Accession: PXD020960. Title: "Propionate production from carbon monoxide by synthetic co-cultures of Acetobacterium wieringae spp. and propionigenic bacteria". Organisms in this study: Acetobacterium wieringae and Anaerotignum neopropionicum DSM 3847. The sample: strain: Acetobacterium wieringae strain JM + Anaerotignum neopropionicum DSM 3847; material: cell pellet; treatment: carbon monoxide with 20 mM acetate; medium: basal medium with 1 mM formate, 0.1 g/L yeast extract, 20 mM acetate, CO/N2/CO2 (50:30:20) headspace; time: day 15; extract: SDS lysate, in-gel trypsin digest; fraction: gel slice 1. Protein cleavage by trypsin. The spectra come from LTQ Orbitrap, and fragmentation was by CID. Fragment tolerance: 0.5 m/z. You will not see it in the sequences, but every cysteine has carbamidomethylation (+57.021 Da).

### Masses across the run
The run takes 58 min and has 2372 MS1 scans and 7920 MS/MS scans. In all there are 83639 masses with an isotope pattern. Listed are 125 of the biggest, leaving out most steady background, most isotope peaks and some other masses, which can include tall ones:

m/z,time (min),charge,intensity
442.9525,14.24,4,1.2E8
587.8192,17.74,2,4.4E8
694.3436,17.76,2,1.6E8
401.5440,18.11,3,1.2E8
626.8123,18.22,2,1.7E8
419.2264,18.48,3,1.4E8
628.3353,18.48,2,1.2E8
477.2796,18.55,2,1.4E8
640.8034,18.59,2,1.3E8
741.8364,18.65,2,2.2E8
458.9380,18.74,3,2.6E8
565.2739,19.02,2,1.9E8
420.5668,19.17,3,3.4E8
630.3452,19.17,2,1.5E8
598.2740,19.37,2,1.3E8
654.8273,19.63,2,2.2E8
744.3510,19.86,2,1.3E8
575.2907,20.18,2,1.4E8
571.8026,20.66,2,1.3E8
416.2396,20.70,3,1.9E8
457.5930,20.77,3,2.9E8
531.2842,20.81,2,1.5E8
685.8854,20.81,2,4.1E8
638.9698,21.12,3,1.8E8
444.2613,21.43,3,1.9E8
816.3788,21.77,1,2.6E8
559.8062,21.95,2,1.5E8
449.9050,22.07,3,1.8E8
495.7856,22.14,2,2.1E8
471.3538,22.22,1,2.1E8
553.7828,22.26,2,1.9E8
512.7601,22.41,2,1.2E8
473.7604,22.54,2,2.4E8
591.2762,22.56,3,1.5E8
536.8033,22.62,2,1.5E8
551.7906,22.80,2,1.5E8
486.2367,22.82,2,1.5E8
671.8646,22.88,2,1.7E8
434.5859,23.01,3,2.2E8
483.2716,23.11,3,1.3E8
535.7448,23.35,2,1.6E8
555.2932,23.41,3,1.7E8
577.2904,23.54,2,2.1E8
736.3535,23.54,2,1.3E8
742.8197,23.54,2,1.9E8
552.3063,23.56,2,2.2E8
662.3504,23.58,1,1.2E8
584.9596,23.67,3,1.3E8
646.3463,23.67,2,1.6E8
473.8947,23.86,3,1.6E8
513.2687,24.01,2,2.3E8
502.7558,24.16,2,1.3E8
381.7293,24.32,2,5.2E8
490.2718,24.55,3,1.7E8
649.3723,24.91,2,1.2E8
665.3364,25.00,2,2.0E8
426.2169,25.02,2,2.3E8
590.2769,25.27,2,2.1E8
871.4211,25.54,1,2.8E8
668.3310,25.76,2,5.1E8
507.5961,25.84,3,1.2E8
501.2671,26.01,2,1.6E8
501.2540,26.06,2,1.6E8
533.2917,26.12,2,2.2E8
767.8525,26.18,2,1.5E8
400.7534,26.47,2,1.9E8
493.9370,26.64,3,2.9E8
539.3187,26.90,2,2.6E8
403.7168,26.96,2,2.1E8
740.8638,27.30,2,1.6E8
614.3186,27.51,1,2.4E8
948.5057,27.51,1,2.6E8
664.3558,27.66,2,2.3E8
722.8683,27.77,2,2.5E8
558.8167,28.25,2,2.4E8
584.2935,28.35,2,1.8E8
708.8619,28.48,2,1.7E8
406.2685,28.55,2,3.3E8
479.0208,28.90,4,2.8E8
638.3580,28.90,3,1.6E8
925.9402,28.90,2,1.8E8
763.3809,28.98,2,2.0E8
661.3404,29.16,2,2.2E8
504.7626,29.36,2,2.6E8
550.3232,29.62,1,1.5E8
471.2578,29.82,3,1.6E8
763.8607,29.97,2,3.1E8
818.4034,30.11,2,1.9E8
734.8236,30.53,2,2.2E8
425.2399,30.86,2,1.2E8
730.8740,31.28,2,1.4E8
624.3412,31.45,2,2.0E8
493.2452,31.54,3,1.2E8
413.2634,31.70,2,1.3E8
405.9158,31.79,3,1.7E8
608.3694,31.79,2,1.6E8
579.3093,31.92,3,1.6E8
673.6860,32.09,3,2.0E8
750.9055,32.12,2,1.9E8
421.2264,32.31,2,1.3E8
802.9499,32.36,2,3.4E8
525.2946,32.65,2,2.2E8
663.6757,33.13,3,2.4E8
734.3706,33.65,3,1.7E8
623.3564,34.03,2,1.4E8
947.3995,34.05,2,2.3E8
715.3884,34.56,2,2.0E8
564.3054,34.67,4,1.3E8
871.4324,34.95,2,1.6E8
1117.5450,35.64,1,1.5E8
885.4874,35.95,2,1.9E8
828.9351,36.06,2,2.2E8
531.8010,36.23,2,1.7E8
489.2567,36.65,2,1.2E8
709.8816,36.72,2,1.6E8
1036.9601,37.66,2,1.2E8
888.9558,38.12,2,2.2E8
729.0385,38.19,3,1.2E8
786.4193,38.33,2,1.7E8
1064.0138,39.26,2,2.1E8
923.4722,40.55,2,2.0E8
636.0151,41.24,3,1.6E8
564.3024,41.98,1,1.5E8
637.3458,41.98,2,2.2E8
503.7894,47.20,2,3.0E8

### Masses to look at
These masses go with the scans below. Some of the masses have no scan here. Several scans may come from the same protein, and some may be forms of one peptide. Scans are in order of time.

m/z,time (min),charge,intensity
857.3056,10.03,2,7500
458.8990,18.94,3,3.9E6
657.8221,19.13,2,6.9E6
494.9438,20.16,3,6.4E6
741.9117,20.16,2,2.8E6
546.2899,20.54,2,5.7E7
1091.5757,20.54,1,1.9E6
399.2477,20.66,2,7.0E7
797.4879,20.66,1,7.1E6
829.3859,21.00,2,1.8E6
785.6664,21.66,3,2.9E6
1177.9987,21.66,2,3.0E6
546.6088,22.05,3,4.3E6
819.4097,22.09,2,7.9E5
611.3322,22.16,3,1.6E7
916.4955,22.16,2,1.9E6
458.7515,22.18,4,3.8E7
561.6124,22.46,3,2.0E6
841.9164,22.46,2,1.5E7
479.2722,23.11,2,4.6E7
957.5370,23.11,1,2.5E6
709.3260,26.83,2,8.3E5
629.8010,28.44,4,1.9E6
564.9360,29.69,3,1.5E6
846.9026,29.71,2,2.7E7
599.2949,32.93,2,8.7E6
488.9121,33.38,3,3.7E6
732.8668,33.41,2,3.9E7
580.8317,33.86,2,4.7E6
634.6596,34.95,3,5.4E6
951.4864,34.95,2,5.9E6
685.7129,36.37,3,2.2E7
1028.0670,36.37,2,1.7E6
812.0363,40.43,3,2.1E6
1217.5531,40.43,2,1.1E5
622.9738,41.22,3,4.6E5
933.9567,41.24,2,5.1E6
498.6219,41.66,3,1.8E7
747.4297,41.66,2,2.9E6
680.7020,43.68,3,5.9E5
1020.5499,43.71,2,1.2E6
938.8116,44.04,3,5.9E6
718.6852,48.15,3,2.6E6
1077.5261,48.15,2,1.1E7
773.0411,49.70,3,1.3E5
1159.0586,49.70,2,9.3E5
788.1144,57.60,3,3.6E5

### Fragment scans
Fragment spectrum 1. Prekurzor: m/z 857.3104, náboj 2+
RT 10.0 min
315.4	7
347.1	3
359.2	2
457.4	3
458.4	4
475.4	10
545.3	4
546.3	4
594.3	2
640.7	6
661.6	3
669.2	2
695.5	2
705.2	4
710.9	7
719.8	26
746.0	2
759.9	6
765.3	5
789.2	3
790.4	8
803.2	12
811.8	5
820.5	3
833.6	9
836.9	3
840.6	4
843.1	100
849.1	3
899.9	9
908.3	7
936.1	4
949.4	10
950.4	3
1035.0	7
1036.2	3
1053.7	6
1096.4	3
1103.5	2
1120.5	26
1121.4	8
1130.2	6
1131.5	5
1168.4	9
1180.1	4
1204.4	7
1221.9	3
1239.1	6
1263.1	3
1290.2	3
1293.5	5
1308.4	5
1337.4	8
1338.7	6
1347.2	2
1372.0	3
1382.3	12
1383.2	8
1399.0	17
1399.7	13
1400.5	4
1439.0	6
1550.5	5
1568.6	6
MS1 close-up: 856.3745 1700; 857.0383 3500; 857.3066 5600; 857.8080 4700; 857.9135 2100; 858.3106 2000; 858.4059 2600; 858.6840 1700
Top candidate: DCTGCGNCQDACPAK
Confidence: 0.99
Runners-up: none found
From: Pyruvate:ferredoxin oxidoreductase (nifJ, A0A1F2PLS7, Acetobacterium wieringae)
Peak identities: 315.4 is y3, 359.2 is b3-H2O, 475.4 is y4 or y8++, 594.3 is b5, 669.2 is y12++, 719.8 is y13++, 765.3 is b7, 789.2 is y7, 908.3 is b8-NH3, 949.4 is y8, 950.4 is y8 isotope, 1103.5 is y10-NH3, 1120.5 is y10, 1121.4 is y10 isotope, 1168.4 is b10, 1337.4 is y12, 1382.3 is b12-NH3, 1383.2 is b12-NH3 isotope, 1550.5 is b14-NH3

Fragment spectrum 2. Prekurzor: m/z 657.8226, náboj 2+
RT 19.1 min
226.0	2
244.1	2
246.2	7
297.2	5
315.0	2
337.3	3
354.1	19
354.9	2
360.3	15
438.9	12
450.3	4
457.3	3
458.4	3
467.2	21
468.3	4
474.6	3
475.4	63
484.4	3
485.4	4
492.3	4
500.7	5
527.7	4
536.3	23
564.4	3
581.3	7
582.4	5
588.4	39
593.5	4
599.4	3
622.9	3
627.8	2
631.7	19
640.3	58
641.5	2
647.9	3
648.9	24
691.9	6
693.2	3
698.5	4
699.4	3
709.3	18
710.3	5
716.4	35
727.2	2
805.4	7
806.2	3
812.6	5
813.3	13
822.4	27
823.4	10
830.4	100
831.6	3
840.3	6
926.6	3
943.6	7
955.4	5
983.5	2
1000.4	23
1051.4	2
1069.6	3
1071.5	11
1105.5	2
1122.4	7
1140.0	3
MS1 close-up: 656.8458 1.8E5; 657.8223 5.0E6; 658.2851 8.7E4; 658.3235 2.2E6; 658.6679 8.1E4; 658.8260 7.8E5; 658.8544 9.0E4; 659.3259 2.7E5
Top candidate: ENAGLNQIDNAR
Confidence: 0.99
Runners-up: none found
From: 23S rRNA (Uracil(1939)-C(5))-methyltransferase RlmD (rlmD, A0ABY6HAZ9, Acetobacterium wieringae)
Peak identities: 226.0 is b2-H2O, 244.1 is b2, 246.2 is y2, 297.2 is b3-H2O, 315.0 is b3, 354.1 is b4-H2O, 354.9 is b4-H2O isotope, 360.3 is y3, 467.2 is b5-H2O, 475.4 is y4, 485.4 is b5, 536.3 is y10++, 581.3 is b6-H2O, 588.4 is y5, 599.4 is b6, 648.9 is parent-H2O++, 698.5 is y6-H2O, 709.3 is b7-H2O, 716.4 is y6, 813.3 is y7-NH3, 822.4 is b8-H2O, 823.4 is b8-H2O isotope, 830.4 is y7, 943.6 is y8, 955.4 is b9, 983.5 is y9-NH3, 1000.4 is y9, 1051.4 is b10-H2O, 1069.6 is b10, 1071.5 is y10, 1122.4 is b11-H2O

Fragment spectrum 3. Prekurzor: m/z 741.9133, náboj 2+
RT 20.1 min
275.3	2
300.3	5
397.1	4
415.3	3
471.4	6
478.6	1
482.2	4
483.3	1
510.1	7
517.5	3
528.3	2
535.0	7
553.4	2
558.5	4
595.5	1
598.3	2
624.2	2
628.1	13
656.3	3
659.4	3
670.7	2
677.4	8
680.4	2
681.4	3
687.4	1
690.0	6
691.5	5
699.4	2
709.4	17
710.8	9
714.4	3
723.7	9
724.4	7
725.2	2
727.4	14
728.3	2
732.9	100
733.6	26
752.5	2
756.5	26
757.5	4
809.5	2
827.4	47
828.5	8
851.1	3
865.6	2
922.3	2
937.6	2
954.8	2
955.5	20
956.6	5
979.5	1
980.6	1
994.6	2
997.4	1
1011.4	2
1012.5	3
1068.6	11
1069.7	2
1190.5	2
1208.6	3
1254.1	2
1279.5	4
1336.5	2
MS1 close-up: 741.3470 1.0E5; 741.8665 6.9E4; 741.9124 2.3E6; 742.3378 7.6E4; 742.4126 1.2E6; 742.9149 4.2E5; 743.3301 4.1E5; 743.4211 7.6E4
Top candidate: EVGELKAPTSPVAGK
Confidence: 0.99
Runners-up: none found
From: Phosphate acetyltransferase (pta, A0A136WB98, Anaerotignum neopropionicum)
Peak identities: 275.3 is y3, 397.1 is b4-H2O, 415.3 is b4, 471.4 is y5, 510.1 is b5-H2O, 535.0 is y11++, 628.1 is y13++, 656.3 is b6, 659.4 is y7, 677.4 is y14++, 699.4 is a7, 709.4 is b7-H2O, 727.4 is b7, 728.3 is b7 isotope, 732.9 is parent-H2O++, 733.6 is parent-NH3++, 756.5 is y8, 757.5 is y8 isotope, 809.5 is y9-H2O, 827.4 is y9, 828.5 is y9 isotope, 937.6 is y10-H2O, 955.5 is y10, 956.6 is y10 isotope, 1012.5 is b10, 1068.6 is y11, 1069.7 is y11 isotope, 1208.6 is b12, 1279.5 is b13

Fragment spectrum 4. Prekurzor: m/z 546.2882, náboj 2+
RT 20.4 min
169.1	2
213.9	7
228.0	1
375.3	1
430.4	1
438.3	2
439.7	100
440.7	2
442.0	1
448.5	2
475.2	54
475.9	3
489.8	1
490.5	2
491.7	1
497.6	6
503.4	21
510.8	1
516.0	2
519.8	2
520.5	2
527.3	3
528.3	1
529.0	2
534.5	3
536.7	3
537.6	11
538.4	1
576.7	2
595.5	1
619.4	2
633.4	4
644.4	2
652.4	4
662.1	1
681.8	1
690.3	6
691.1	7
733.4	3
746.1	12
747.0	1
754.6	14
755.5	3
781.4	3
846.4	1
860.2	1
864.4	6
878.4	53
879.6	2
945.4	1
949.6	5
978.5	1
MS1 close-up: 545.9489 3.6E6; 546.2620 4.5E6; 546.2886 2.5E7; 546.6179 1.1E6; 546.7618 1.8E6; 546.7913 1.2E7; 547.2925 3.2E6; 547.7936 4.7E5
Top candidate: AAAPEGFTTVK
Confidence: 0.99
Runners-up: none found
From: Pyruvate:ferredoxin oxidoreductase (nifJ, A0A1F2PLS7, Acetobacterium wieringae)
Peak identities: 213.9 is b3, 439.7 is y8++, 475.2 is y9++, 537.6 is parent-H2O++, 652.4 is y6, 781.4 is y7, 878.4 is y8, 949.6 is y9

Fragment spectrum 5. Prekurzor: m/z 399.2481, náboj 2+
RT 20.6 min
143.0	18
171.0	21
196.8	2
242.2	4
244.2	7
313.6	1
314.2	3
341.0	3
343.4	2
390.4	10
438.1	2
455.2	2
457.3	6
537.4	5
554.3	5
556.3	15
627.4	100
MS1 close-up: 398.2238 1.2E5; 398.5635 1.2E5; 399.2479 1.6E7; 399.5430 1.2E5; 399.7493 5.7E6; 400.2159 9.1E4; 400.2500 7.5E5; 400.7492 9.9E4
Top candidate: GIAVNVPK
Confidence: 0.99
Runners-up: none found
From: Pyruvate:ferredoxin oxidoreductase (nifJ, A0A1F2PLS7, Acetobacterium wieringae)
Peak identities: 143.0 is a2, 171.0 is b2, 242.2 is b3, 244.2 is y2, 314.2 is y6++, 390.4 is parent-H2O++, 455.2 is b5, 457.3 is y4, 537.4 is b6-NH3, 554.3 is b6, 556.3 is y5, 627.4 is y6

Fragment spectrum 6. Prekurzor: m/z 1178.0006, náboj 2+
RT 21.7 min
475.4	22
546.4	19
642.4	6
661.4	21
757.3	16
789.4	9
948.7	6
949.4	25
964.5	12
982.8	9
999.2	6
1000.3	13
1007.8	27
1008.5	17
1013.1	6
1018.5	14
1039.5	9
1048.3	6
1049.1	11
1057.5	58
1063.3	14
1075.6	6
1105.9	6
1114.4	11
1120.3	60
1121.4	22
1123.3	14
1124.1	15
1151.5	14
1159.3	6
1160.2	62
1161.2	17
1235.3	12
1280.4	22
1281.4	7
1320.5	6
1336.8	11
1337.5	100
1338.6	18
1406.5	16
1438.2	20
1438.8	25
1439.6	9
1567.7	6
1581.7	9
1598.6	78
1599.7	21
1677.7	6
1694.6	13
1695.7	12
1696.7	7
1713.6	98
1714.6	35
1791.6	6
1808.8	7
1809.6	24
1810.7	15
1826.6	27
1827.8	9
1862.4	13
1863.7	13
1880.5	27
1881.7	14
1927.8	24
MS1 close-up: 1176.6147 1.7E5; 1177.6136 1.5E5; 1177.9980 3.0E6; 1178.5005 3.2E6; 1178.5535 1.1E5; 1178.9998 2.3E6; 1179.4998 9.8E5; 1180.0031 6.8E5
Relative to scan 1, this peptide measures about 641.38 Da heavier. Shared peaks include scan 1's y7, y8, y10 and y12. Moved by the same mass: that scan's b5 to 1235.3 (b11 here), b7 to 1406.5 (b13 here).
Top candidate: IQVSTLDCTGCGNCQDACPAK
Confidence: 0.99
Runners-up: none found
From: Pyruvate:ferredoxin oxidoreductase (nifJ, A0A1F2PLS7, Acetobacterium wieringae)
Peak identities: 475.4 is y4, 546.4 is y5, 642.4 is b6, 661.4 is y6, 757.3 is b7, 789.4 is y7, 949.4 is y8, 964.5 is y17++, 1000.3 is b9-H2O, 1007.8 is y18++, 1018.5 is b9, 1048.3 is y19-H2O++, 1057.5 is y19++ or b10-H2O, 1063.3 is y9, 1075.6 is b10, 1120.3 is y10, 1121.4 is y10 isotope, 1235.3 is b11, 1280.4 is y11, 1281.4 is y11 isotope, 1320.5 is y12-NH3, 1337.5 is y12, 1338.6 is y12 isotope, 1406.5 is b13, 1438.8 is y13, 1439.6 is y13 isotope, 1598.6 is y14, 1599.7 is y14 isotope, 1677.7 is b15-NH3, 1694.6 is b15, 1695.7 is b15 isotope, 1713.6 is y15, 1714.6 is y15 isotope, 1791.6 is b16-H2O, 1808.8 is y16-H2O, 1809.6 is b16 or y16-NH3, 1826.6 is y16, 1827.8 is y16 isotope, 1880.5 is b17, 1881.7 is b17 isotope, 1927.8 is y17

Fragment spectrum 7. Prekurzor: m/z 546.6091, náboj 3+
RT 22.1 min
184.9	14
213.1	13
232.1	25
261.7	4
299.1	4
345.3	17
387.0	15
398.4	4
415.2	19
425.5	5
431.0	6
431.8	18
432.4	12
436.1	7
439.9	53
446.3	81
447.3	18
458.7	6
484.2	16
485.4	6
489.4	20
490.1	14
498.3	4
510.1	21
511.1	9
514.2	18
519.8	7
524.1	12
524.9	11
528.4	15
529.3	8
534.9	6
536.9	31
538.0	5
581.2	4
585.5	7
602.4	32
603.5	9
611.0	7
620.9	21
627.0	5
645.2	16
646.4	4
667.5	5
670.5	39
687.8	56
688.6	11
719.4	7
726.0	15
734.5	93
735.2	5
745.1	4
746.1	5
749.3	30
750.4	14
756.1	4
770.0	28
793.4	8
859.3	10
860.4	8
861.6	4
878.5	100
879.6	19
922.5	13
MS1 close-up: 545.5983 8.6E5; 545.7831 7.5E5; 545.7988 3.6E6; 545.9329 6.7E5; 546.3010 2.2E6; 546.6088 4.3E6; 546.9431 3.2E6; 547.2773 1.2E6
Top candidate: VAQVAMGADKNQFMK
Confidence: 0.99
Runners-up: none found
From: Pyruvate:ferredoxin oxidoreductase (nifJ, A0A1F2PLS7, Acetobacterium wieringae)
Peak identities: 213.1 is y3++, 299.1 is b3, 490.1 is y13+++, 519.8 is y9++, 585.5 is y10++, 620.9 is y11++, 667.5 is y5, 670.5 is y12++, 734.5 is y13++, 770.0 is y14++

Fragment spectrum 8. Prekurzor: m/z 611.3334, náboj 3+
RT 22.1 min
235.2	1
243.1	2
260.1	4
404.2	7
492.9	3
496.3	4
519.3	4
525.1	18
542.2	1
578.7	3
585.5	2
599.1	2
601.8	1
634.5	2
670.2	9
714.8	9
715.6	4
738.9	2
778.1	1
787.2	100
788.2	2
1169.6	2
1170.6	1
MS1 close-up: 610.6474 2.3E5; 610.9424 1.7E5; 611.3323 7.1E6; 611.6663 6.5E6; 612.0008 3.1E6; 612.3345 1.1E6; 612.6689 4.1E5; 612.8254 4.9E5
Top candidate: VCPHAAIRPVLVDAGEK
Confidence: 0.99
Runners-up: none found
From: Pyruvate:ferredoxin oxidoreductase (nifJ, A0A1F2PLS7, Acetobacterium wieringae)
Peak identities: 260.1 is b2, 404.2 is y4, 519.3 is y5, 525.1 is y15+++, 578.7 is y16+++, 670.2 is y13++, 714.8 is b13++, 738.9 is y14++, 787.2 is y15++

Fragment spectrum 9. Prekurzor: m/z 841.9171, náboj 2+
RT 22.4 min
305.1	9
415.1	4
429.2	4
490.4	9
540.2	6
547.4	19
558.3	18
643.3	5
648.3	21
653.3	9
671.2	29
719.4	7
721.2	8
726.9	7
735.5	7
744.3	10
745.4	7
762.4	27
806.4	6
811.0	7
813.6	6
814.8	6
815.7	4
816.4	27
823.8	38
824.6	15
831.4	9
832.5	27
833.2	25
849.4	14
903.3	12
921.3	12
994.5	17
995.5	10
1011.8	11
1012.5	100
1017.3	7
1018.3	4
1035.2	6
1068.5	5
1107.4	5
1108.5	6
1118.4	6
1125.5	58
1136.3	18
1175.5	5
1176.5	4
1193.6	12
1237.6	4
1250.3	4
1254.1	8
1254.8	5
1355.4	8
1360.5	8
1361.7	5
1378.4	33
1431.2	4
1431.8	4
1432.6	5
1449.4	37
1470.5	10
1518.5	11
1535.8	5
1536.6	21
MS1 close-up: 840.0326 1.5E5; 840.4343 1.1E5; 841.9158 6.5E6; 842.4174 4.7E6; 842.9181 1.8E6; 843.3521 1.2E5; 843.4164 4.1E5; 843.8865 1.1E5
Top candidate: VLDTEIYSNTGGQASK
Confidence: 0.99
Runners-up: none found
From: Pyruvate:ferredoxin oxidoreductase (nifJ, A0A1F2PLS7, Acetobacterium wieringae)
Peak identities: 305.1 is y3, 415.1 is y4-H2O, 429.2 is b4, 490.4 is y5, 540.2 is b5-H2O, 547.4 is y6, 558.3 is b5, 643.3 is a6, 648.3 is y7, 653.3 is b6-H2O, 671.2 is b6, 744.3 is y8-H2O, 762.4 is y8, 806.4 is a7, 816.4 is b7-H2O, 831.4 is y9-H2O, 833.2 is parent-H2O++, 849.4 is y9, 903.3 is b8-H2O, 921.3 is b8, 994.5 is y10-H2O, 995.5 is y10-H2O isotope, 1012.5 is y10, 1017.3 is b9-H2O, 1118.4 is b10-H2O, 1125.5 is y11, 1136.3 is b10, 1175.5 is b11-H2O, 1193.6 is b11, 1237.6 is y12-NH3, 1254.8 is y12, 1360.5 is b13-H2O, 1378.4 is b13, 1431.8 is b14-H2O, 1432.6 is b14-NH3, 1449.4 is b14, 1470.5 is y14, 1518.5 is b15-H2O, 1536.6 is b15

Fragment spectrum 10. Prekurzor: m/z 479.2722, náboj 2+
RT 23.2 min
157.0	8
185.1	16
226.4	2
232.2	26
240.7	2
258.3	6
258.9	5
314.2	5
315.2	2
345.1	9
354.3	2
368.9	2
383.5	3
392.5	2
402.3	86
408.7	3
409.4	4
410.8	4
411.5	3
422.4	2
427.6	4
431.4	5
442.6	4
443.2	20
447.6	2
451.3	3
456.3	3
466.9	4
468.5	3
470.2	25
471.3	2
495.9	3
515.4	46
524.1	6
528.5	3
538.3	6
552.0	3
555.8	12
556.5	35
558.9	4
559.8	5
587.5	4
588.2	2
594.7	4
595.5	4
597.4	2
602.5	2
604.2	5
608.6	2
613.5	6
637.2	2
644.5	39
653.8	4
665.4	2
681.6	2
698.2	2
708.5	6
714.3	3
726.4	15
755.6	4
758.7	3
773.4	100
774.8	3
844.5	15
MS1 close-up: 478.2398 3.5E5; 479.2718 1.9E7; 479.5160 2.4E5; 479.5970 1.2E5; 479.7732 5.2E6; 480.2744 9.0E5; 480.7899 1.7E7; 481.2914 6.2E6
Top candidate: IAEEIGLGR
Confidence: 0.99
Runners-up: none found
From: Pyruvate:ferredoxin oxidoreductase (nifJ, A0A1F2PLS7, Acetobacterium wieringae)
Peak identities: 185.1 is b2, 232.2 is y2, 314.2 is b3, 345.1 is y3, 402.3 is y4, 443.2 is b4, 470.2 is parent-H2O++, 515.4 is y5, 538.3 is b5-H2O, 556.5 is b5, 613.5 is b6, 644.5 is y6, 708.5 is b7-H2O, 726.4 is b7, 773.4 is y7, 844.5 is y8

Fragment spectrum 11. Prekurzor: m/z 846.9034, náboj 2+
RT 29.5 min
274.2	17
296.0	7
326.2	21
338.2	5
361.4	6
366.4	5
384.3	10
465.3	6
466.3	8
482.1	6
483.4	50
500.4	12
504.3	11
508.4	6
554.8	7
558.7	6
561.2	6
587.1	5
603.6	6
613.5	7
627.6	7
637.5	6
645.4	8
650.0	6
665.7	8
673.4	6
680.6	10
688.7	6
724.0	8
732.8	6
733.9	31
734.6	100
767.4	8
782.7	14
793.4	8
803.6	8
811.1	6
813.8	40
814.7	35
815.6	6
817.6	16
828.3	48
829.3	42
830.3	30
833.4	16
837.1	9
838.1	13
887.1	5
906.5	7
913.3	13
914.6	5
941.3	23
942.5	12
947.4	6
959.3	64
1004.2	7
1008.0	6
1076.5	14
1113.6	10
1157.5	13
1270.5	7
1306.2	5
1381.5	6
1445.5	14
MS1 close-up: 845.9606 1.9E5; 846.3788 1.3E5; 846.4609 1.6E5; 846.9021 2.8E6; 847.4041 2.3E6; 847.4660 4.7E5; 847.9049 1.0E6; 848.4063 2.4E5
Top candidate: ADEATEENVPEFITK
Confidence: 0.99
Runners-up: none found
From: Pyruvate:ferredoxin oxidoreductase (nifJ, A0A1F2PLS7, Acetobacterium wieringae)
Peak identities: 361.4 is y3, 465.3 is y8-H2O++, 508.4 is y4, 637.5 is y5, 734.6 is y6, 833.4 is y7, 838.1 is parent-H2O++, 941.3 is b9-H2O, 942.5 is b9-H2O isotope, 947.4 is y8, 959.3 is b9, 1076.5 is y9, 1157.5 is a11, 1445.5 is b13

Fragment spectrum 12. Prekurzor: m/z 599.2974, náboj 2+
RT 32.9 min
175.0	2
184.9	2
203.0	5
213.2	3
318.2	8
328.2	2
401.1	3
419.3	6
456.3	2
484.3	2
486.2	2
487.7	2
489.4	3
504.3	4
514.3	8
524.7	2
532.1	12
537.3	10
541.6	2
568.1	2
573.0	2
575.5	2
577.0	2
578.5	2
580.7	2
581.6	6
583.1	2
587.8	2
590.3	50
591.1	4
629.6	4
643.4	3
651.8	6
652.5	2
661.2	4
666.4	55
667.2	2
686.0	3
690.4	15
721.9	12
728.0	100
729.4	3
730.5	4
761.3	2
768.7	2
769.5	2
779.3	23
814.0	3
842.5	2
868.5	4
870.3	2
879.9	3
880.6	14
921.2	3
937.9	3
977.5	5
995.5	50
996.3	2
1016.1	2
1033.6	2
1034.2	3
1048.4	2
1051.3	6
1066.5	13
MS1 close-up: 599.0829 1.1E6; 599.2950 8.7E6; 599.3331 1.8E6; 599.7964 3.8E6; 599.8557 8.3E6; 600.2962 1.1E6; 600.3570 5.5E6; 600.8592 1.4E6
Top candidate: MADTIENYLK
Confidence: 0.99
Runners-up: none found
From: Pyruvate:ferredoxin oxidoreductase (nifJ, A0A1F2PLS7, Acetobacterium wieringae)
Peak identities: 203.0 is b2, 318.2 is b3, 401.1 is b4-H2O, 419.3 is b4, 514.3 is b5-H2O, 532.1 is b5, 537.3 is y4, 590.3 is parent-H2O++, 643.4 is b6-H2O, 661.2 is b6, 666.4 is y5, 779.3 is y6, 880.6 is y7, 921.2 is b8-NH3, 977.5 is y8-H2O, 995.5 is y8, 996.3 is y8 isotope, 1066.5 is y9

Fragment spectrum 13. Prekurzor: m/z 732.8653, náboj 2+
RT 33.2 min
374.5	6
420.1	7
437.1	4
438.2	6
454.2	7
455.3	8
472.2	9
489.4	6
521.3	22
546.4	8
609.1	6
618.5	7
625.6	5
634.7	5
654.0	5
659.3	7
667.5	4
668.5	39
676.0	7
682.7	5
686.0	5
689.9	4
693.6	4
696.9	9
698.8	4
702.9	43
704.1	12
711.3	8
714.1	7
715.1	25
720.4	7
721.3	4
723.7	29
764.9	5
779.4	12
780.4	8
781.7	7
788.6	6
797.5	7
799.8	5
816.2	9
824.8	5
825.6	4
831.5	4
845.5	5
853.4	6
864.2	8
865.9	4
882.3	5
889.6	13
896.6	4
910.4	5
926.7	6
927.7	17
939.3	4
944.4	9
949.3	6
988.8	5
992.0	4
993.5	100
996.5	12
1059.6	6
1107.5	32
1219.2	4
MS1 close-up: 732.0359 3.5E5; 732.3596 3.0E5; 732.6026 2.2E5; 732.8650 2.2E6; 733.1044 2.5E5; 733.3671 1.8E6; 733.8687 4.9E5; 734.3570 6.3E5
Top candidate: GTAQNPDIFFQAR
Confidence: 0.99
Runners-up: none found
From: Pyruvate:ferredoxin oxidoreductase (nifJ, A0A1F2PLS7, Acetobacterium wieringae)
Peak identities: 454.2 is b5-H2O, 455.3 is b5-NH3, 472.2 is b5, 521.3 is y4, 668.5 is y5, 723.7 is parent-H2O++, 779.4 is b8-H2O, 896.6 is y7, 944.4 is b9, 993.5 is y8, 1107.5 is y9

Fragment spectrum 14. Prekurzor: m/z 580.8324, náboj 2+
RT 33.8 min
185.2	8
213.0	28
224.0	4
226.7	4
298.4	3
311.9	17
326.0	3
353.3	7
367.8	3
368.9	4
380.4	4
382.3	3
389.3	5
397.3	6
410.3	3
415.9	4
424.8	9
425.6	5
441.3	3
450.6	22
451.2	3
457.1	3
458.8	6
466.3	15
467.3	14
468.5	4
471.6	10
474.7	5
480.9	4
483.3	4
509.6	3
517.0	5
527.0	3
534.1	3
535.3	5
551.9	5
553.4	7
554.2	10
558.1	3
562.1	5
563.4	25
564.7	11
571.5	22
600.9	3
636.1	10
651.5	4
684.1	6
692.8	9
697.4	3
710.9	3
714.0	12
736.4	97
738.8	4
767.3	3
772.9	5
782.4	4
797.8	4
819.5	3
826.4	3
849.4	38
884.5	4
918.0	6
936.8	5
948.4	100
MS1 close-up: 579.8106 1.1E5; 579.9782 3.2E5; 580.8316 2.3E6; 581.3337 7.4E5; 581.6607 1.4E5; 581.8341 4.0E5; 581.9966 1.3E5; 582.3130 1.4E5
Top candidate: VIVLPESFEK
Confidence: 0.95
Runners-up: none found
From: Phosphate acetyltransferase (pta, A0A136WB98, Anaerotignum neopropionicum)
Peak identities: 185.2 is a2, 213.0 is b2, 311.9 is b3, 397.3 is a4, 651.5 is b6, 736.4 is y6, 849.4 is y7, 948.4 is y8

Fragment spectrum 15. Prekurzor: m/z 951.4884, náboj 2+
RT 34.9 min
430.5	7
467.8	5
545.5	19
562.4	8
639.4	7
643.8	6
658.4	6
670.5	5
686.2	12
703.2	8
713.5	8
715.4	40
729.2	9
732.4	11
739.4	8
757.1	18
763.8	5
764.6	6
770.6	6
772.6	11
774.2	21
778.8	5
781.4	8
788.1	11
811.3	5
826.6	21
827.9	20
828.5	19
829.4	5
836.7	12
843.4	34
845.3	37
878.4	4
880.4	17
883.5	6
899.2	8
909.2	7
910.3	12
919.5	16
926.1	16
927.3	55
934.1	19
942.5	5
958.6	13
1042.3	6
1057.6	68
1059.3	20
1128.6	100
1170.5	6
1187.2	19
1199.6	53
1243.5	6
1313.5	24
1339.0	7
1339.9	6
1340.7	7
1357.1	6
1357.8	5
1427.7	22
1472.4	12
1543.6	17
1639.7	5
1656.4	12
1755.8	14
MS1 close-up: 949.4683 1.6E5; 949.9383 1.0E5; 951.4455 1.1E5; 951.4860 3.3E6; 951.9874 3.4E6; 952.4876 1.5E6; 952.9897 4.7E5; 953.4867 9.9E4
Top candidate: IVDM(+15.99)NNAAVDQGIDALVK
Confidence: 0.99
Runners-up: none found
From: Pyruvate:ferredoxin oxidoreductase (nifJ, A0A1F2PLS7, Acetobacterium wieringae)
Peak identities: 545.5 is y5, 658.4 is y6, 686.2 is b6-NH3, 703.2 is b6, 715.4 is y7, 757.1 is b7-NH3, 774.2 is b7, 778.8 is y15-H2O++, 788.1 is y15++, 828.5 is b8-NH3, 829.4 is b8-NH3 isotope, 843.4 is y8, 845.3 is b8, 927.3 is b9-NH3, 942.5 is parent-H2O++, 958.6 is y9, 1042.3 is b10-NH3, 1057.6 is y10, 1059.3 is b10, 1128.6 is y11, 1170.5 is b11-NH3, 1187.2 is b11, 1199.6 is y12, 1313.5 is y13, 1340.7 is b13-NH3, 1357.8 is b13, 1427.7 is y14, 1472.4 is b14, 1543.6 is b15, 1639.7 is b16-NH3, 1755.8 is b17

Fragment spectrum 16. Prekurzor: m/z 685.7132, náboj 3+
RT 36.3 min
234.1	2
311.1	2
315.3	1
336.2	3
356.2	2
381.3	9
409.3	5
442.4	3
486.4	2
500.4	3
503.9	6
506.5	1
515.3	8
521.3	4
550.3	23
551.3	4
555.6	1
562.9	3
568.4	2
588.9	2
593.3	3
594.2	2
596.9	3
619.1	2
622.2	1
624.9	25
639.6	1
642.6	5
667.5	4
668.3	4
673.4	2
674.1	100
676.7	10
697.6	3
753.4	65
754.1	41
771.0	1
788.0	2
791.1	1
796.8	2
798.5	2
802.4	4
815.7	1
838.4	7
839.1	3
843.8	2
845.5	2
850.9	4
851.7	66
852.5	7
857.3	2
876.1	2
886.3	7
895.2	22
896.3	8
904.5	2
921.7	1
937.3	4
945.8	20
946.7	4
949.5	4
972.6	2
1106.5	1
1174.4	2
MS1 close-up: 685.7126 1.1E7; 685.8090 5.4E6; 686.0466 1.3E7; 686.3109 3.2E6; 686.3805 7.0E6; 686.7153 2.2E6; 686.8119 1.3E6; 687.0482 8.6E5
Top candidate: ILRPINRLEGDDIPVSTF
Confidence: 0.90
Runners-up: none found
From: Pyruvate:ferredoxin oxidoreductase (nifJ, A0A1F2PLS7, Acetobacterium wieringae)
Peak identities: 336.2 is y3-H2O, 550.3 is y5, 551.3 is y5 isotope, 593.3 is b5, 624.9 is b17-H2O+++, 753.4 is b13++, 845.5 is b7-H2O, 851.7 is b15++, 895.2 is b16++, 945.8 is b17++

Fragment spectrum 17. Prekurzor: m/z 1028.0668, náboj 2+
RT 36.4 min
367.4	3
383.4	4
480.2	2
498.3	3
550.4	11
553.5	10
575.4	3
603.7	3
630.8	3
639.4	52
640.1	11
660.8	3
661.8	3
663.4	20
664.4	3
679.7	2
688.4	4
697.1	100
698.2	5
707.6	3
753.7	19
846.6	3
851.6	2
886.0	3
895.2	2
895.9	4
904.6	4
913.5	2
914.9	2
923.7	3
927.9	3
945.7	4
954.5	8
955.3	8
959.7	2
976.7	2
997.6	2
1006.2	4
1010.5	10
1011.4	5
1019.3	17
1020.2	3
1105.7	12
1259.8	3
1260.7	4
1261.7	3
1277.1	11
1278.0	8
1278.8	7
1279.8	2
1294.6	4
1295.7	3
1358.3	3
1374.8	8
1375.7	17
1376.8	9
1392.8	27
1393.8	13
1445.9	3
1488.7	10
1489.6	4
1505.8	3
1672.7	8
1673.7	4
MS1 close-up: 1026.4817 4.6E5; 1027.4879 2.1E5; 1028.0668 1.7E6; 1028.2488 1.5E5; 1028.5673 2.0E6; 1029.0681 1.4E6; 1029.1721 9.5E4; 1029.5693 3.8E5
Top candidate: ILRPINRLEGDDIPVSTF
Confidence: 0.99
Runners-up: none found
From: Pyruvate:ferredoxin oxidoreductase (nifJ, A0A1F2PLS7, Acetobacterium wieringae)
Peak identities: 383.4 is b3, 480.2 is b4, 550.4 is y5, 553.5 is b9++, 575.4 is b5-H2O, 639.4 is b11++, 663.4 is y6, 664.4 is y6 isotope, 697.1 is b12++, 707.6 is b6, 753.7 is b13++, 846.6 is b7-NH3, 959.7 is b8-NH3, 976.7 is b8, 1019.3 is parent-H2O++, 1105.7 is b9, 1259.8 is b11-H2O, 1260.7 is b11-NH3, 1261.7 is b11-NH3 isotope, 1374.8 is b12-H2O, 1375.7 is b12-NH3, 1376.8 is b12-NH3 isotope, 1392.8 is b12, 1393.8 is b12 isotope, 1488.7 is b13-NH3, 1489.6 is b13-NH3 isotope, 1505.8 is b13, 1672.7 is y15, 1673.7 is y15 isotope

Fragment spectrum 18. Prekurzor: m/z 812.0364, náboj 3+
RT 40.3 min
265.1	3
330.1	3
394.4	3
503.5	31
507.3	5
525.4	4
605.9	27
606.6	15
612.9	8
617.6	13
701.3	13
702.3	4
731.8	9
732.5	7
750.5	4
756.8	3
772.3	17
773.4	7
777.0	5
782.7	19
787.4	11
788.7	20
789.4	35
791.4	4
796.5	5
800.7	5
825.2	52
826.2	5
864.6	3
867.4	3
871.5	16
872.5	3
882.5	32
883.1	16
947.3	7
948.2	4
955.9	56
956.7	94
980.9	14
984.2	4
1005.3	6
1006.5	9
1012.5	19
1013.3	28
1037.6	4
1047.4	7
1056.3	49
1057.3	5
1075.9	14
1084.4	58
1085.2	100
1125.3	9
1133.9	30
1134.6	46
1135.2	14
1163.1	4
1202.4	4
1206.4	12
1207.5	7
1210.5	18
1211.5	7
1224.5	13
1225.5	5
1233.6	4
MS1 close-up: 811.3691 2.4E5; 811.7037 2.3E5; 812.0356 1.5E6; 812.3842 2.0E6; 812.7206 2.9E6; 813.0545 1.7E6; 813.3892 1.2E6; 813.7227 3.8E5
Top candidate: EACNPFYDKVPEIVADYM(+15.99)EK
Confidence: 0.99
Runners-up: none found
From: Pyruvate:ferredoxin oxidoreductase (nifJ, A0A1F2PLS7, Acetobacterium wieringae)
Peak identities: 605.9 is y10++, 612.9 is b10++, 701.3 is y5, 772.3 is y6, 773.4 is y6 isotope, 777.0 is y13++, 782.7 is b13++, 867.4 is b15++, 871.5 is y7, 872.5 is y7 isotope, 882.5 is b7, 980.9 is y16++, 1006.5 is b17++, 1037.6 is y17++, 1125.3 is b9, 1210.5 is y10, 1211.5 is y10 isotope, 1224.5 is b10, 1225.5 is b10 isotope

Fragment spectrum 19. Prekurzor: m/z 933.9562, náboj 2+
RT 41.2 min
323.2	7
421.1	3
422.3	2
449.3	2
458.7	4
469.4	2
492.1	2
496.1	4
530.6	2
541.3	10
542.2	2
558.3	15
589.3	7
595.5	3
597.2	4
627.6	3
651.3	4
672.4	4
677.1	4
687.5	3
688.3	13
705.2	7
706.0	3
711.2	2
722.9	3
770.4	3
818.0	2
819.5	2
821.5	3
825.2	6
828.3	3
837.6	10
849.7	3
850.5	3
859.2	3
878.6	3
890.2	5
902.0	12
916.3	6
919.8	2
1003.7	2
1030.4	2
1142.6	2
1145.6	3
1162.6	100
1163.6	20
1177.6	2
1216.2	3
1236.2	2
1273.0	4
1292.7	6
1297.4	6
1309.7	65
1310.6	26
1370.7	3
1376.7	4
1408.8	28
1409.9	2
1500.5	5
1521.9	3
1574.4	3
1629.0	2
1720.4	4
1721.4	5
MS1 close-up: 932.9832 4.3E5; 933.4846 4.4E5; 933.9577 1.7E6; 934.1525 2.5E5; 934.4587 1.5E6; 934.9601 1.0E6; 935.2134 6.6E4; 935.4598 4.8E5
Top candidate: ANCLVFPDIDAGNIGYK
Confidence: 0.99
Runners-up: none found
From: Phosphate acetyltransferase (pta, A0A136WB98, Anaerotignum neopropionicum)
Peak identities: 541.3 is b5-NH3, 542.2 is b5-NH3 isotope, 558.3 is b5, 651.3 is y6, 688.3 is b6-NH3, 819.5 is y8-H2O, 837.6 is y8, 1030.4 is b9, 1162.6 is y11, 1163.6 is y11 isotope, 1292.7 is y12-NH3, 1309.7 is y12, 1310.6 is y12 isotope, 1370.7 is b13-NH3, 1408.8 is y13, 1409.9 is y13 isotope, 1521.9 is y14

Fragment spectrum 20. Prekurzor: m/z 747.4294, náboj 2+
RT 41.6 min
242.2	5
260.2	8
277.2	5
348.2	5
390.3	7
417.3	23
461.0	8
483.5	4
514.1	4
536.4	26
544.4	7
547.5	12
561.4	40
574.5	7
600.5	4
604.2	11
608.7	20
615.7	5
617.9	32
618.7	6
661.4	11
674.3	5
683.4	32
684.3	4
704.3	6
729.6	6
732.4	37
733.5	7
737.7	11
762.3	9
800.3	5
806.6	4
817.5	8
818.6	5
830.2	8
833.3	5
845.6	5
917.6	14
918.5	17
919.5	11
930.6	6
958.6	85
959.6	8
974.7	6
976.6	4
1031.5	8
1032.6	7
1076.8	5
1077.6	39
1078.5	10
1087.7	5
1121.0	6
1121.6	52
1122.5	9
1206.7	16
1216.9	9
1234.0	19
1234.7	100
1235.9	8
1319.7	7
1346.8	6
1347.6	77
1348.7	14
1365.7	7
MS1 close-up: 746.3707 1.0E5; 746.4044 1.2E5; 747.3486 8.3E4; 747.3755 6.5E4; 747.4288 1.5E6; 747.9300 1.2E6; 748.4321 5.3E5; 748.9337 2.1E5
Top candidate: LFRPFAPEYLLK
Confidence: 0.99
Runners-up: none found
From: Pyruvate:ferredoxin oxidoreductase (nifJ, A0A1F2PLS7, Acetobacterium wieringae)
Peak identities: 242.2 is y2-H2O, 260.2 is y2, 417.3 is b3, 536.4 is y4, 561.4 is b9++, 661.4 is b5, 732.4 is b6, 733.5 is b6 isotope, 930.6 is a8, 958.6 is b8, 959.6 is b8 isotope, 1077.6 is y9, 1078.5 is y9 isotope, 1121.6 is b9, 1122.5 is b9 isotope, 1206.7 is a10, 1234.7 is b10, 1235.9 is b10 isotope, 1319.7 is a11, 1347.6 is b11, 1348.7 is b11 isotope

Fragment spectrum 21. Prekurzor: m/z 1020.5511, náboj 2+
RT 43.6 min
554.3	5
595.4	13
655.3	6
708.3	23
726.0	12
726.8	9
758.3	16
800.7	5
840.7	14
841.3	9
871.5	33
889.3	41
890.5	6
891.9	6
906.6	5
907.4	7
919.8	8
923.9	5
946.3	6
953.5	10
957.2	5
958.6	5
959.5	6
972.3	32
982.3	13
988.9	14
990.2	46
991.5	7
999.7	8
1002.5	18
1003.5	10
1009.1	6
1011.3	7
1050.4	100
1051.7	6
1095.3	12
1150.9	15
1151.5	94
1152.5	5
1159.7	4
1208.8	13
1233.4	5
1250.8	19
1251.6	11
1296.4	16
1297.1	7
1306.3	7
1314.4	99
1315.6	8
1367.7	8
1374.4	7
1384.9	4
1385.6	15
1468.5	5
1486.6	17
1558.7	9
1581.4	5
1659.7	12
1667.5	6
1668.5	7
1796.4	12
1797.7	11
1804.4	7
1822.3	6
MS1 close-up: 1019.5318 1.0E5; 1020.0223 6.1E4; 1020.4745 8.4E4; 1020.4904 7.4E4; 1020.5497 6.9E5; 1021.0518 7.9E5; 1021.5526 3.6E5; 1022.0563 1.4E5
Top candidate: LVEVLTAYTPSEALATYAK
Confidence: 0.99
Runners-up: none found
From: Pyruvate:ferredoxin oxidoreductase (nifJ, A0A1F2PLS7, Acetobacterium wieringae)
Peak identities: 554.3 is b5, 655.3 is b6, 708.3 is b7-H2O, 726.0 is b7, 871.5 is b8-H2O, 889.3 is b8, 953.5 is y9, 972.3 is b9-H2O, 990.2 is b9, 1011.3 is parent-H2O++, 1050.4 is y10, 1151.5 is y11, 1152.5 is y11 isotope, 1296.4 is y12-H2O, 1314.4 is y12, 1315.6 is y12 isotope, 1374.4 is b13, 1385.6 is y13, 1468.5 is y14-H2O, 1486.6 is y14, 1558.7 is b15, 1659.7 is b16

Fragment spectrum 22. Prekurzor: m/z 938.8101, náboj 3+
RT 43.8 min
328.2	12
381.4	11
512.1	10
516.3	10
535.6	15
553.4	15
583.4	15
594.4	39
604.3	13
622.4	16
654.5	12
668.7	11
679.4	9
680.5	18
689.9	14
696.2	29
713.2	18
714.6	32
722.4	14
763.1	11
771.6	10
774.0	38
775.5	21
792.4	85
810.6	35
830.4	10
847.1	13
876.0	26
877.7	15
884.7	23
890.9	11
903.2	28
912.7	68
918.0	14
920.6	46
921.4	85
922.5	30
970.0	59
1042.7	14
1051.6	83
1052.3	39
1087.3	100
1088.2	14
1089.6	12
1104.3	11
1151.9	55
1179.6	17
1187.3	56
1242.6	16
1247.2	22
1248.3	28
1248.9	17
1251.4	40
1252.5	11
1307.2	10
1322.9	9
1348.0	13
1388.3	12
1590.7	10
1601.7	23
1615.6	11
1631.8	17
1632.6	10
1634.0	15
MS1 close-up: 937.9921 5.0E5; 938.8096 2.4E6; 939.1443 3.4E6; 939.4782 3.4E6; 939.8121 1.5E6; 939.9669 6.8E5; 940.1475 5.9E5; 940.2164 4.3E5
Top candidate: ALQEAEAYDGPSLIIAYAPCINHGIK
Confidence: 0.90
Runners-up: none found
From: Pyruvate:ferredoxin oxidoreductase (nifJ, A0A1F2PLS7, Acetobacterium wieringae)
Peak identities: 622.4 is y11++, 696.2 is b7-NH3, 713.2 is b7, 792.4 is y14++, 877.7 is y24+++, 912.7 is y17++, 920.6 is y8-H2O, 970.0 is y18++, 1042.7 is y19-H2O++, 1051.6 is y19++, 1087.3 is y20++, 1151.9 is y21++, 1187.3 is y22++, 1251.4 is y23++

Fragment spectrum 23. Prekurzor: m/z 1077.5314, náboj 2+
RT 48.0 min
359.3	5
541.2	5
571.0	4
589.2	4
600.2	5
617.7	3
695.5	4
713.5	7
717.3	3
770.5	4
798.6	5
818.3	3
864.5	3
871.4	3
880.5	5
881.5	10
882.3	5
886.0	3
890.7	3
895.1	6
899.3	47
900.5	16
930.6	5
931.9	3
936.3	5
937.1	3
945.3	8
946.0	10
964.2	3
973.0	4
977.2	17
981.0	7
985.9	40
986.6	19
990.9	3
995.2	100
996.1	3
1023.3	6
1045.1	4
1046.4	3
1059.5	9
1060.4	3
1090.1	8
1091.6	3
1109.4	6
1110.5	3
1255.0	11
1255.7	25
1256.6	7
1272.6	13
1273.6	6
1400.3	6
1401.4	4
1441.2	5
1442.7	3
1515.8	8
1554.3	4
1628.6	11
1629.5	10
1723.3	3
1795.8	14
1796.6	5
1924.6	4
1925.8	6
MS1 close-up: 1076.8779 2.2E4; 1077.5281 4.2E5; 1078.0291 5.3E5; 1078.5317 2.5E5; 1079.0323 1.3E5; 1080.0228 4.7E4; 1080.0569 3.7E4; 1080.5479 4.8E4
Top candidate: TKEPGSLGEPLYQDICTVF
Confidence: 0.99
Runners-up: none found
From: Pyruvate:ferredoxin oxidoreductase (nifJ, A0A1F2PLS7, Acetobacterium wieringae)
Peak identities: 359.3 is b3, 600.2 is b6, 713.5 is b7, 770.5 is b8, 864.5 is y7-H2O, 871.4 is a9, 881.5 is b9-H2O, 899.3 is b9, 945.3 is b17++, 985.9 is b18-H2O++, 995.2 is b18++, 1091.6 is b11-H2O, 1109.4 is b11, 1110.5 is b11 isotope, 1255.7 is y10, 1256.6 is y10 isotope, 1272.6 is b12, 1273.6 is b12 isotope, 1515.8 is b14, 1628.6 is b15, 1629.5 is b15 isotope, 1795.8 is y16, 1796.6 is y16 isotope, 1924.6 is y17, 1925.8 is y17 isotope

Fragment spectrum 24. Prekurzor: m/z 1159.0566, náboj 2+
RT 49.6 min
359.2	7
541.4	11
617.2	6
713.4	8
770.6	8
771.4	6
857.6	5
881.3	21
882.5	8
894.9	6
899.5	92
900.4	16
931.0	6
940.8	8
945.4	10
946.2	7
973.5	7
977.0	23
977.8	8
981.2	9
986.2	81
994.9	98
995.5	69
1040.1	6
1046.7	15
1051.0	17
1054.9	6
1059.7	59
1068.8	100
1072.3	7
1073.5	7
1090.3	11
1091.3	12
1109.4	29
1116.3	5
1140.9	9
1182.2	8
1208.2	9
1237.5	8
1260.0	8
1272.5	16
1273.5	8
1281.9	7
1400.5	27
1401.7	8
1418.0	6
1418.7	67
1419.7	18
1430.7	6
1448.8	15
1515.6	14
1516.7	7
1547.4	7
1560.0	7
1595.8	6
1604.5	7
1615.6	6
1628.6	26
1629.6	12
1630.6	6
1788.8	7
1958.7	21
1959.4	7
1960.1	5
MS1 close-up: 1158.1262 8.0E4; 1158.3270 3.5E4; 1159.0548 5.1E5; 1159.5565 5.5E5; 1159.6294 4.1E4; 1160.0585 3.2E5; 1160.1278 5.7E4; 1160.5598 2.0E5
Against scan 23, this peptide measures about 163.05 Da heavier. The peaks in common include scan 23's b7, b9, b11, b12, b14, b15, b17++ and b18++. Shifted by that mass: scan 23's y10 to 1418.7 (y11 here), y16 to 1958.7 (y17 here).
Top candidate: TKEPGSLGEPLYQDICTVFY
Confidence: 0.99
Runners-up: none found
From: Pyruvate:ferredoxin oxidoreductase (nifJ, A0A1F2PLS7, Acetobacterium wieringae)
Peak identities: 359.2 is b3, 713.4 is b7, 881.3 is b9-H2O, 882.5 is b9-H2O isotope, 894.9 is b16++, 899.5 is b9, 900.4 is b9 isotope, 945.4 is b17++, 994.9 is b18++, 1068.8 is b19++, 1109.4 is b11, 1208.2 is y9, 1272.5 is b12, 1273.5 is b12 isotope, 1400.5 is b13, 1401.7 is b13 isotope, 1418.7 is y11, 1419.7 is y11 isotope, 1515.6 is b14, 1516.7 is b14 isotope, 1547.4 is y12, 1604.5 is y13, 1628.6 is b15, 1629.6 is b15 isotope, 1788.8 is b16, 1958.7 is y17

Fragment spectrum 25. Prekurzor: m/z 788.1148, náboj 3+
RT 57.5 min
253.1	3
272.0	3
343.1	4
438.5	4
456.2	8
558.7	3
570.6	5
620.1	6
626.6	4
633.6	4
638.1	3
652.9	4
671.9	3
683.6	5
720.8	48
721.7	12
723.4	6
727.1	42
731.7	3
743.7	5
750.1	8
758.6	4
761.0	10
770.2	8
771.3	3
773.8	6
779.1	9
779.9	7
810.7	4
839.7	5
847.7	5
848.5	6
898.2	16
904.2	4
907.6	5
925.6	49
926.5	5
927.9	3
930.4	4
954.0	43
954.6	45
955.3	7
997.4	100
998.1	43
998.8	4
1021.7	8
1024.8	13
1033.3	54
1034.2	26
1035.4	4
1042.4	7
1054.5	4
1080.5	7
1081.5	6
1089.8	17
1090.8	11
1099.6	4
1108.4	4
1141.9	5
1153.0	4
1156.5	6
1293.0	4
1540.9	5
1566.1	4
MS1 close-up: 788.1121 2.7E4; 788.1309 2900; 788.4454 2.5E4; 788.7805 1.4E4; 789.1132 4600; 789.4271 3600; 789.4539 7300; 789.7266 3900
Top candidate: ALLASGGVQEVMDLAAIAHLAAIK
Confidence: 0.99
Runners-up: none found
From: Pyruvate:ferredoxin oxidoreductase (nifJ, A0A1F2PLS7, Acetobacterium wieringae)
Peak identities: 456.2 is b5, 720.8 is y22-H2O+++, 723.4 is y7, 727.1 is y22+++, 907.6 is y9, 925.6 is y18++, 954.0 is y19++, 997.4 is y20++, 1033.3 is y21++, 1089.8 is y22++, 1156.5 is b12

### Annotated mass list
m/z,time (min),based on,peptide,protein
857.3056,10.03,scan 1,DCTGCGNCQDACPAK,nifJ
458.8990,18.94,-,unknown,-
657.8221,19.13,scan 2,ENAGLNQIDNAR,rlmD
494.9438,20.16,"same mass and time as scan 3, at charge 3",EVGELKAPTSPVAGK,pta
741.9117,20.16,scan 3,EVGELKAPTSPVAGK,pta
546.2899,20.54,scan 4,AAAPEGFTTVK,nifJ
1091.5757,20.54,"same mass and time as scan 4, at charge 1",AAAPEGFTTVK,nifJ
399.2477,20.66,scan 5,GIAVNVPK,nifJ
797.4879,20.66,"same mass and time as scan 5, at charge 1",GIAVNVPK,nifJ
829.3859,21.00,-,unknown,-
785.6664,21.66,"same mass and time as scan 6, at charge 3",IQVSTLDCTGCGNCQDACPAK,nifJ
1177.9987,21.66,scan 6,IQVSTLDCTGCGNCQDACPAK,nifJ
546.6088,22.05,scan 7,VAQVAMGADKNQFMK,nifJ
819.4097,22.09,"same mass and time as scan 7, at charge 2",VAQVAMGADKNQFMK,nifJ
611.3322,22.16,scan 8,VCPHAAIRPVLVDAGEK,nifJ
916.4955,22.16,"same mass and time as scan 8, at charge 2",VCPHAAIRPVLVDAGEK,nifJ
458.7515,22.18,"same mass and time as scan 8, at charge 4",VCPHAAIRPVLVDAGEK,nifJ
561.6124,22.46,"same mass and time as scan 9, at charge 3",VLDTEIYSNTGGQASK,nifJ
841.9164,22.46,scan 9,VLDTEIYSNTGGQASK,nifJ
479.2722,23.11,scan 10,IAEEIGLGR,nifJ
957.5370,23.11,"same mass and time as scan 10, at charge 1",IAEEIGLGR,nifJ
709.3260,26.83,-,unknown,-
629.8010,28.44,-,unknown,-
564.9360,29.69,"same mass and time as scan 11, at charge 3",ADEATEENVPEFITK,nifJ
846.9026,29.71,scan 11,ADEATEENVPEFITK,nifJ
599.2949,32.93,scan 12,MADTIENYLK,nifJ
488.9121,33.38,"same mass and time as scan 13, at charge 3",GTAQNPDIFFQAR,nifJ
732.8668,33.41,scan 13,GTAQNPDIFFQAR,nifJ
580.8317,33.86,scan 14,VIVLPESFEK,pta
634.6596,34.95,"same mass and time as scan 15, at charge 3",IVDM(+15.99)NNAAVDQGIDALVK,nifJ
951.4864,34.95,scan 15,IVDM(+15.99)NNAAVDQGIDALVK,nifJ
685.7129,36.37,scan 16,ILRPINRLEGDDIPVSTF,nifJ
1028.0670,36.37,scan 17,ILRPINRLEGDDIPVSTF,nifJ
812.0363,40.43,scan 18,EACNPFYDKVPEIVADYM(+15.99)EK,nifJ
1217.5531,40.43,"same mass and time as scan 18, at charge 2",EACNPFYDKVPEIVADYM(+15.99)EK,nifJ
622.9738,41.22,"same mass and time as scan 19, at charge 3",ANCLVFPDIDAGNIGYK,pta
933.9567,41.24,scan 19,ANCLVFPDIDAGNIGYK,pta
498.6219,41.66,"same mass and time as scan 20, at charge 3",LFRPFAPEYLLK,nifJ
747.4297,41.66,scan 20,LFRPFAPEYLLK,nifJ
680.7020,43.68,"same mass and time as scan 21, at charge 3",LVEVLTAYTPSEALATYAK,nifJ
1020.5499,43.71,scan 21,LVEVLTAYTPSEALATYAK,nifJ
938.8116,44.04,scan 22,ALQEAEAYDGPSLIIAYAPCINHGIK,nifJ
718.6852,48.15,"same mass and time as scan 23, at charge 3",TKEPGSLGEPLYQDICTVF,nifJ
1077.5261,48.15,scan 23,TKEPGSLGEPLYQDICTVF,nifJ
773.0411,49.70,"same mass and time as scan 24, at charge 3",TKEPGSLGEPLYQDICTVFY,nifJ
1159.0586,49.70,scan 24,TKEPGSLGEPLYQDICTVFY,nifJ
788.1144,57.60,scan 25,ALLASGGVQEVMDLAAIAHLAAIK,nifJ

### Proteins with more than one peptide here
- Scans 1, 4, 5, 6, 7, 8, 9, 10, 11, 12, 13, 15, 16, 17, 18, 20, 21, 22, 23, 24 and 25: 20 peptides of Pyruvate:ferredoxin oxidoreductase (nifJ, A0A1F2PLS7, Acetobacterium wieringae). These scans cover residues 139-162, 217-249, 304-315, 330-349, 547-555, 596-613, 625-657, 676-683, 698-725, 738-758, 885-894, 929-947, 992-1007 and 1041-1081 of its 1174 residues.
- Scans 3, 14 and 19: 3 peptides of Phosphate acetyltransferase (pta, A0A136WB98, Anaerotignum neopropionicum). These scans cover residues 83-92 and 318-349 of its 399 residues.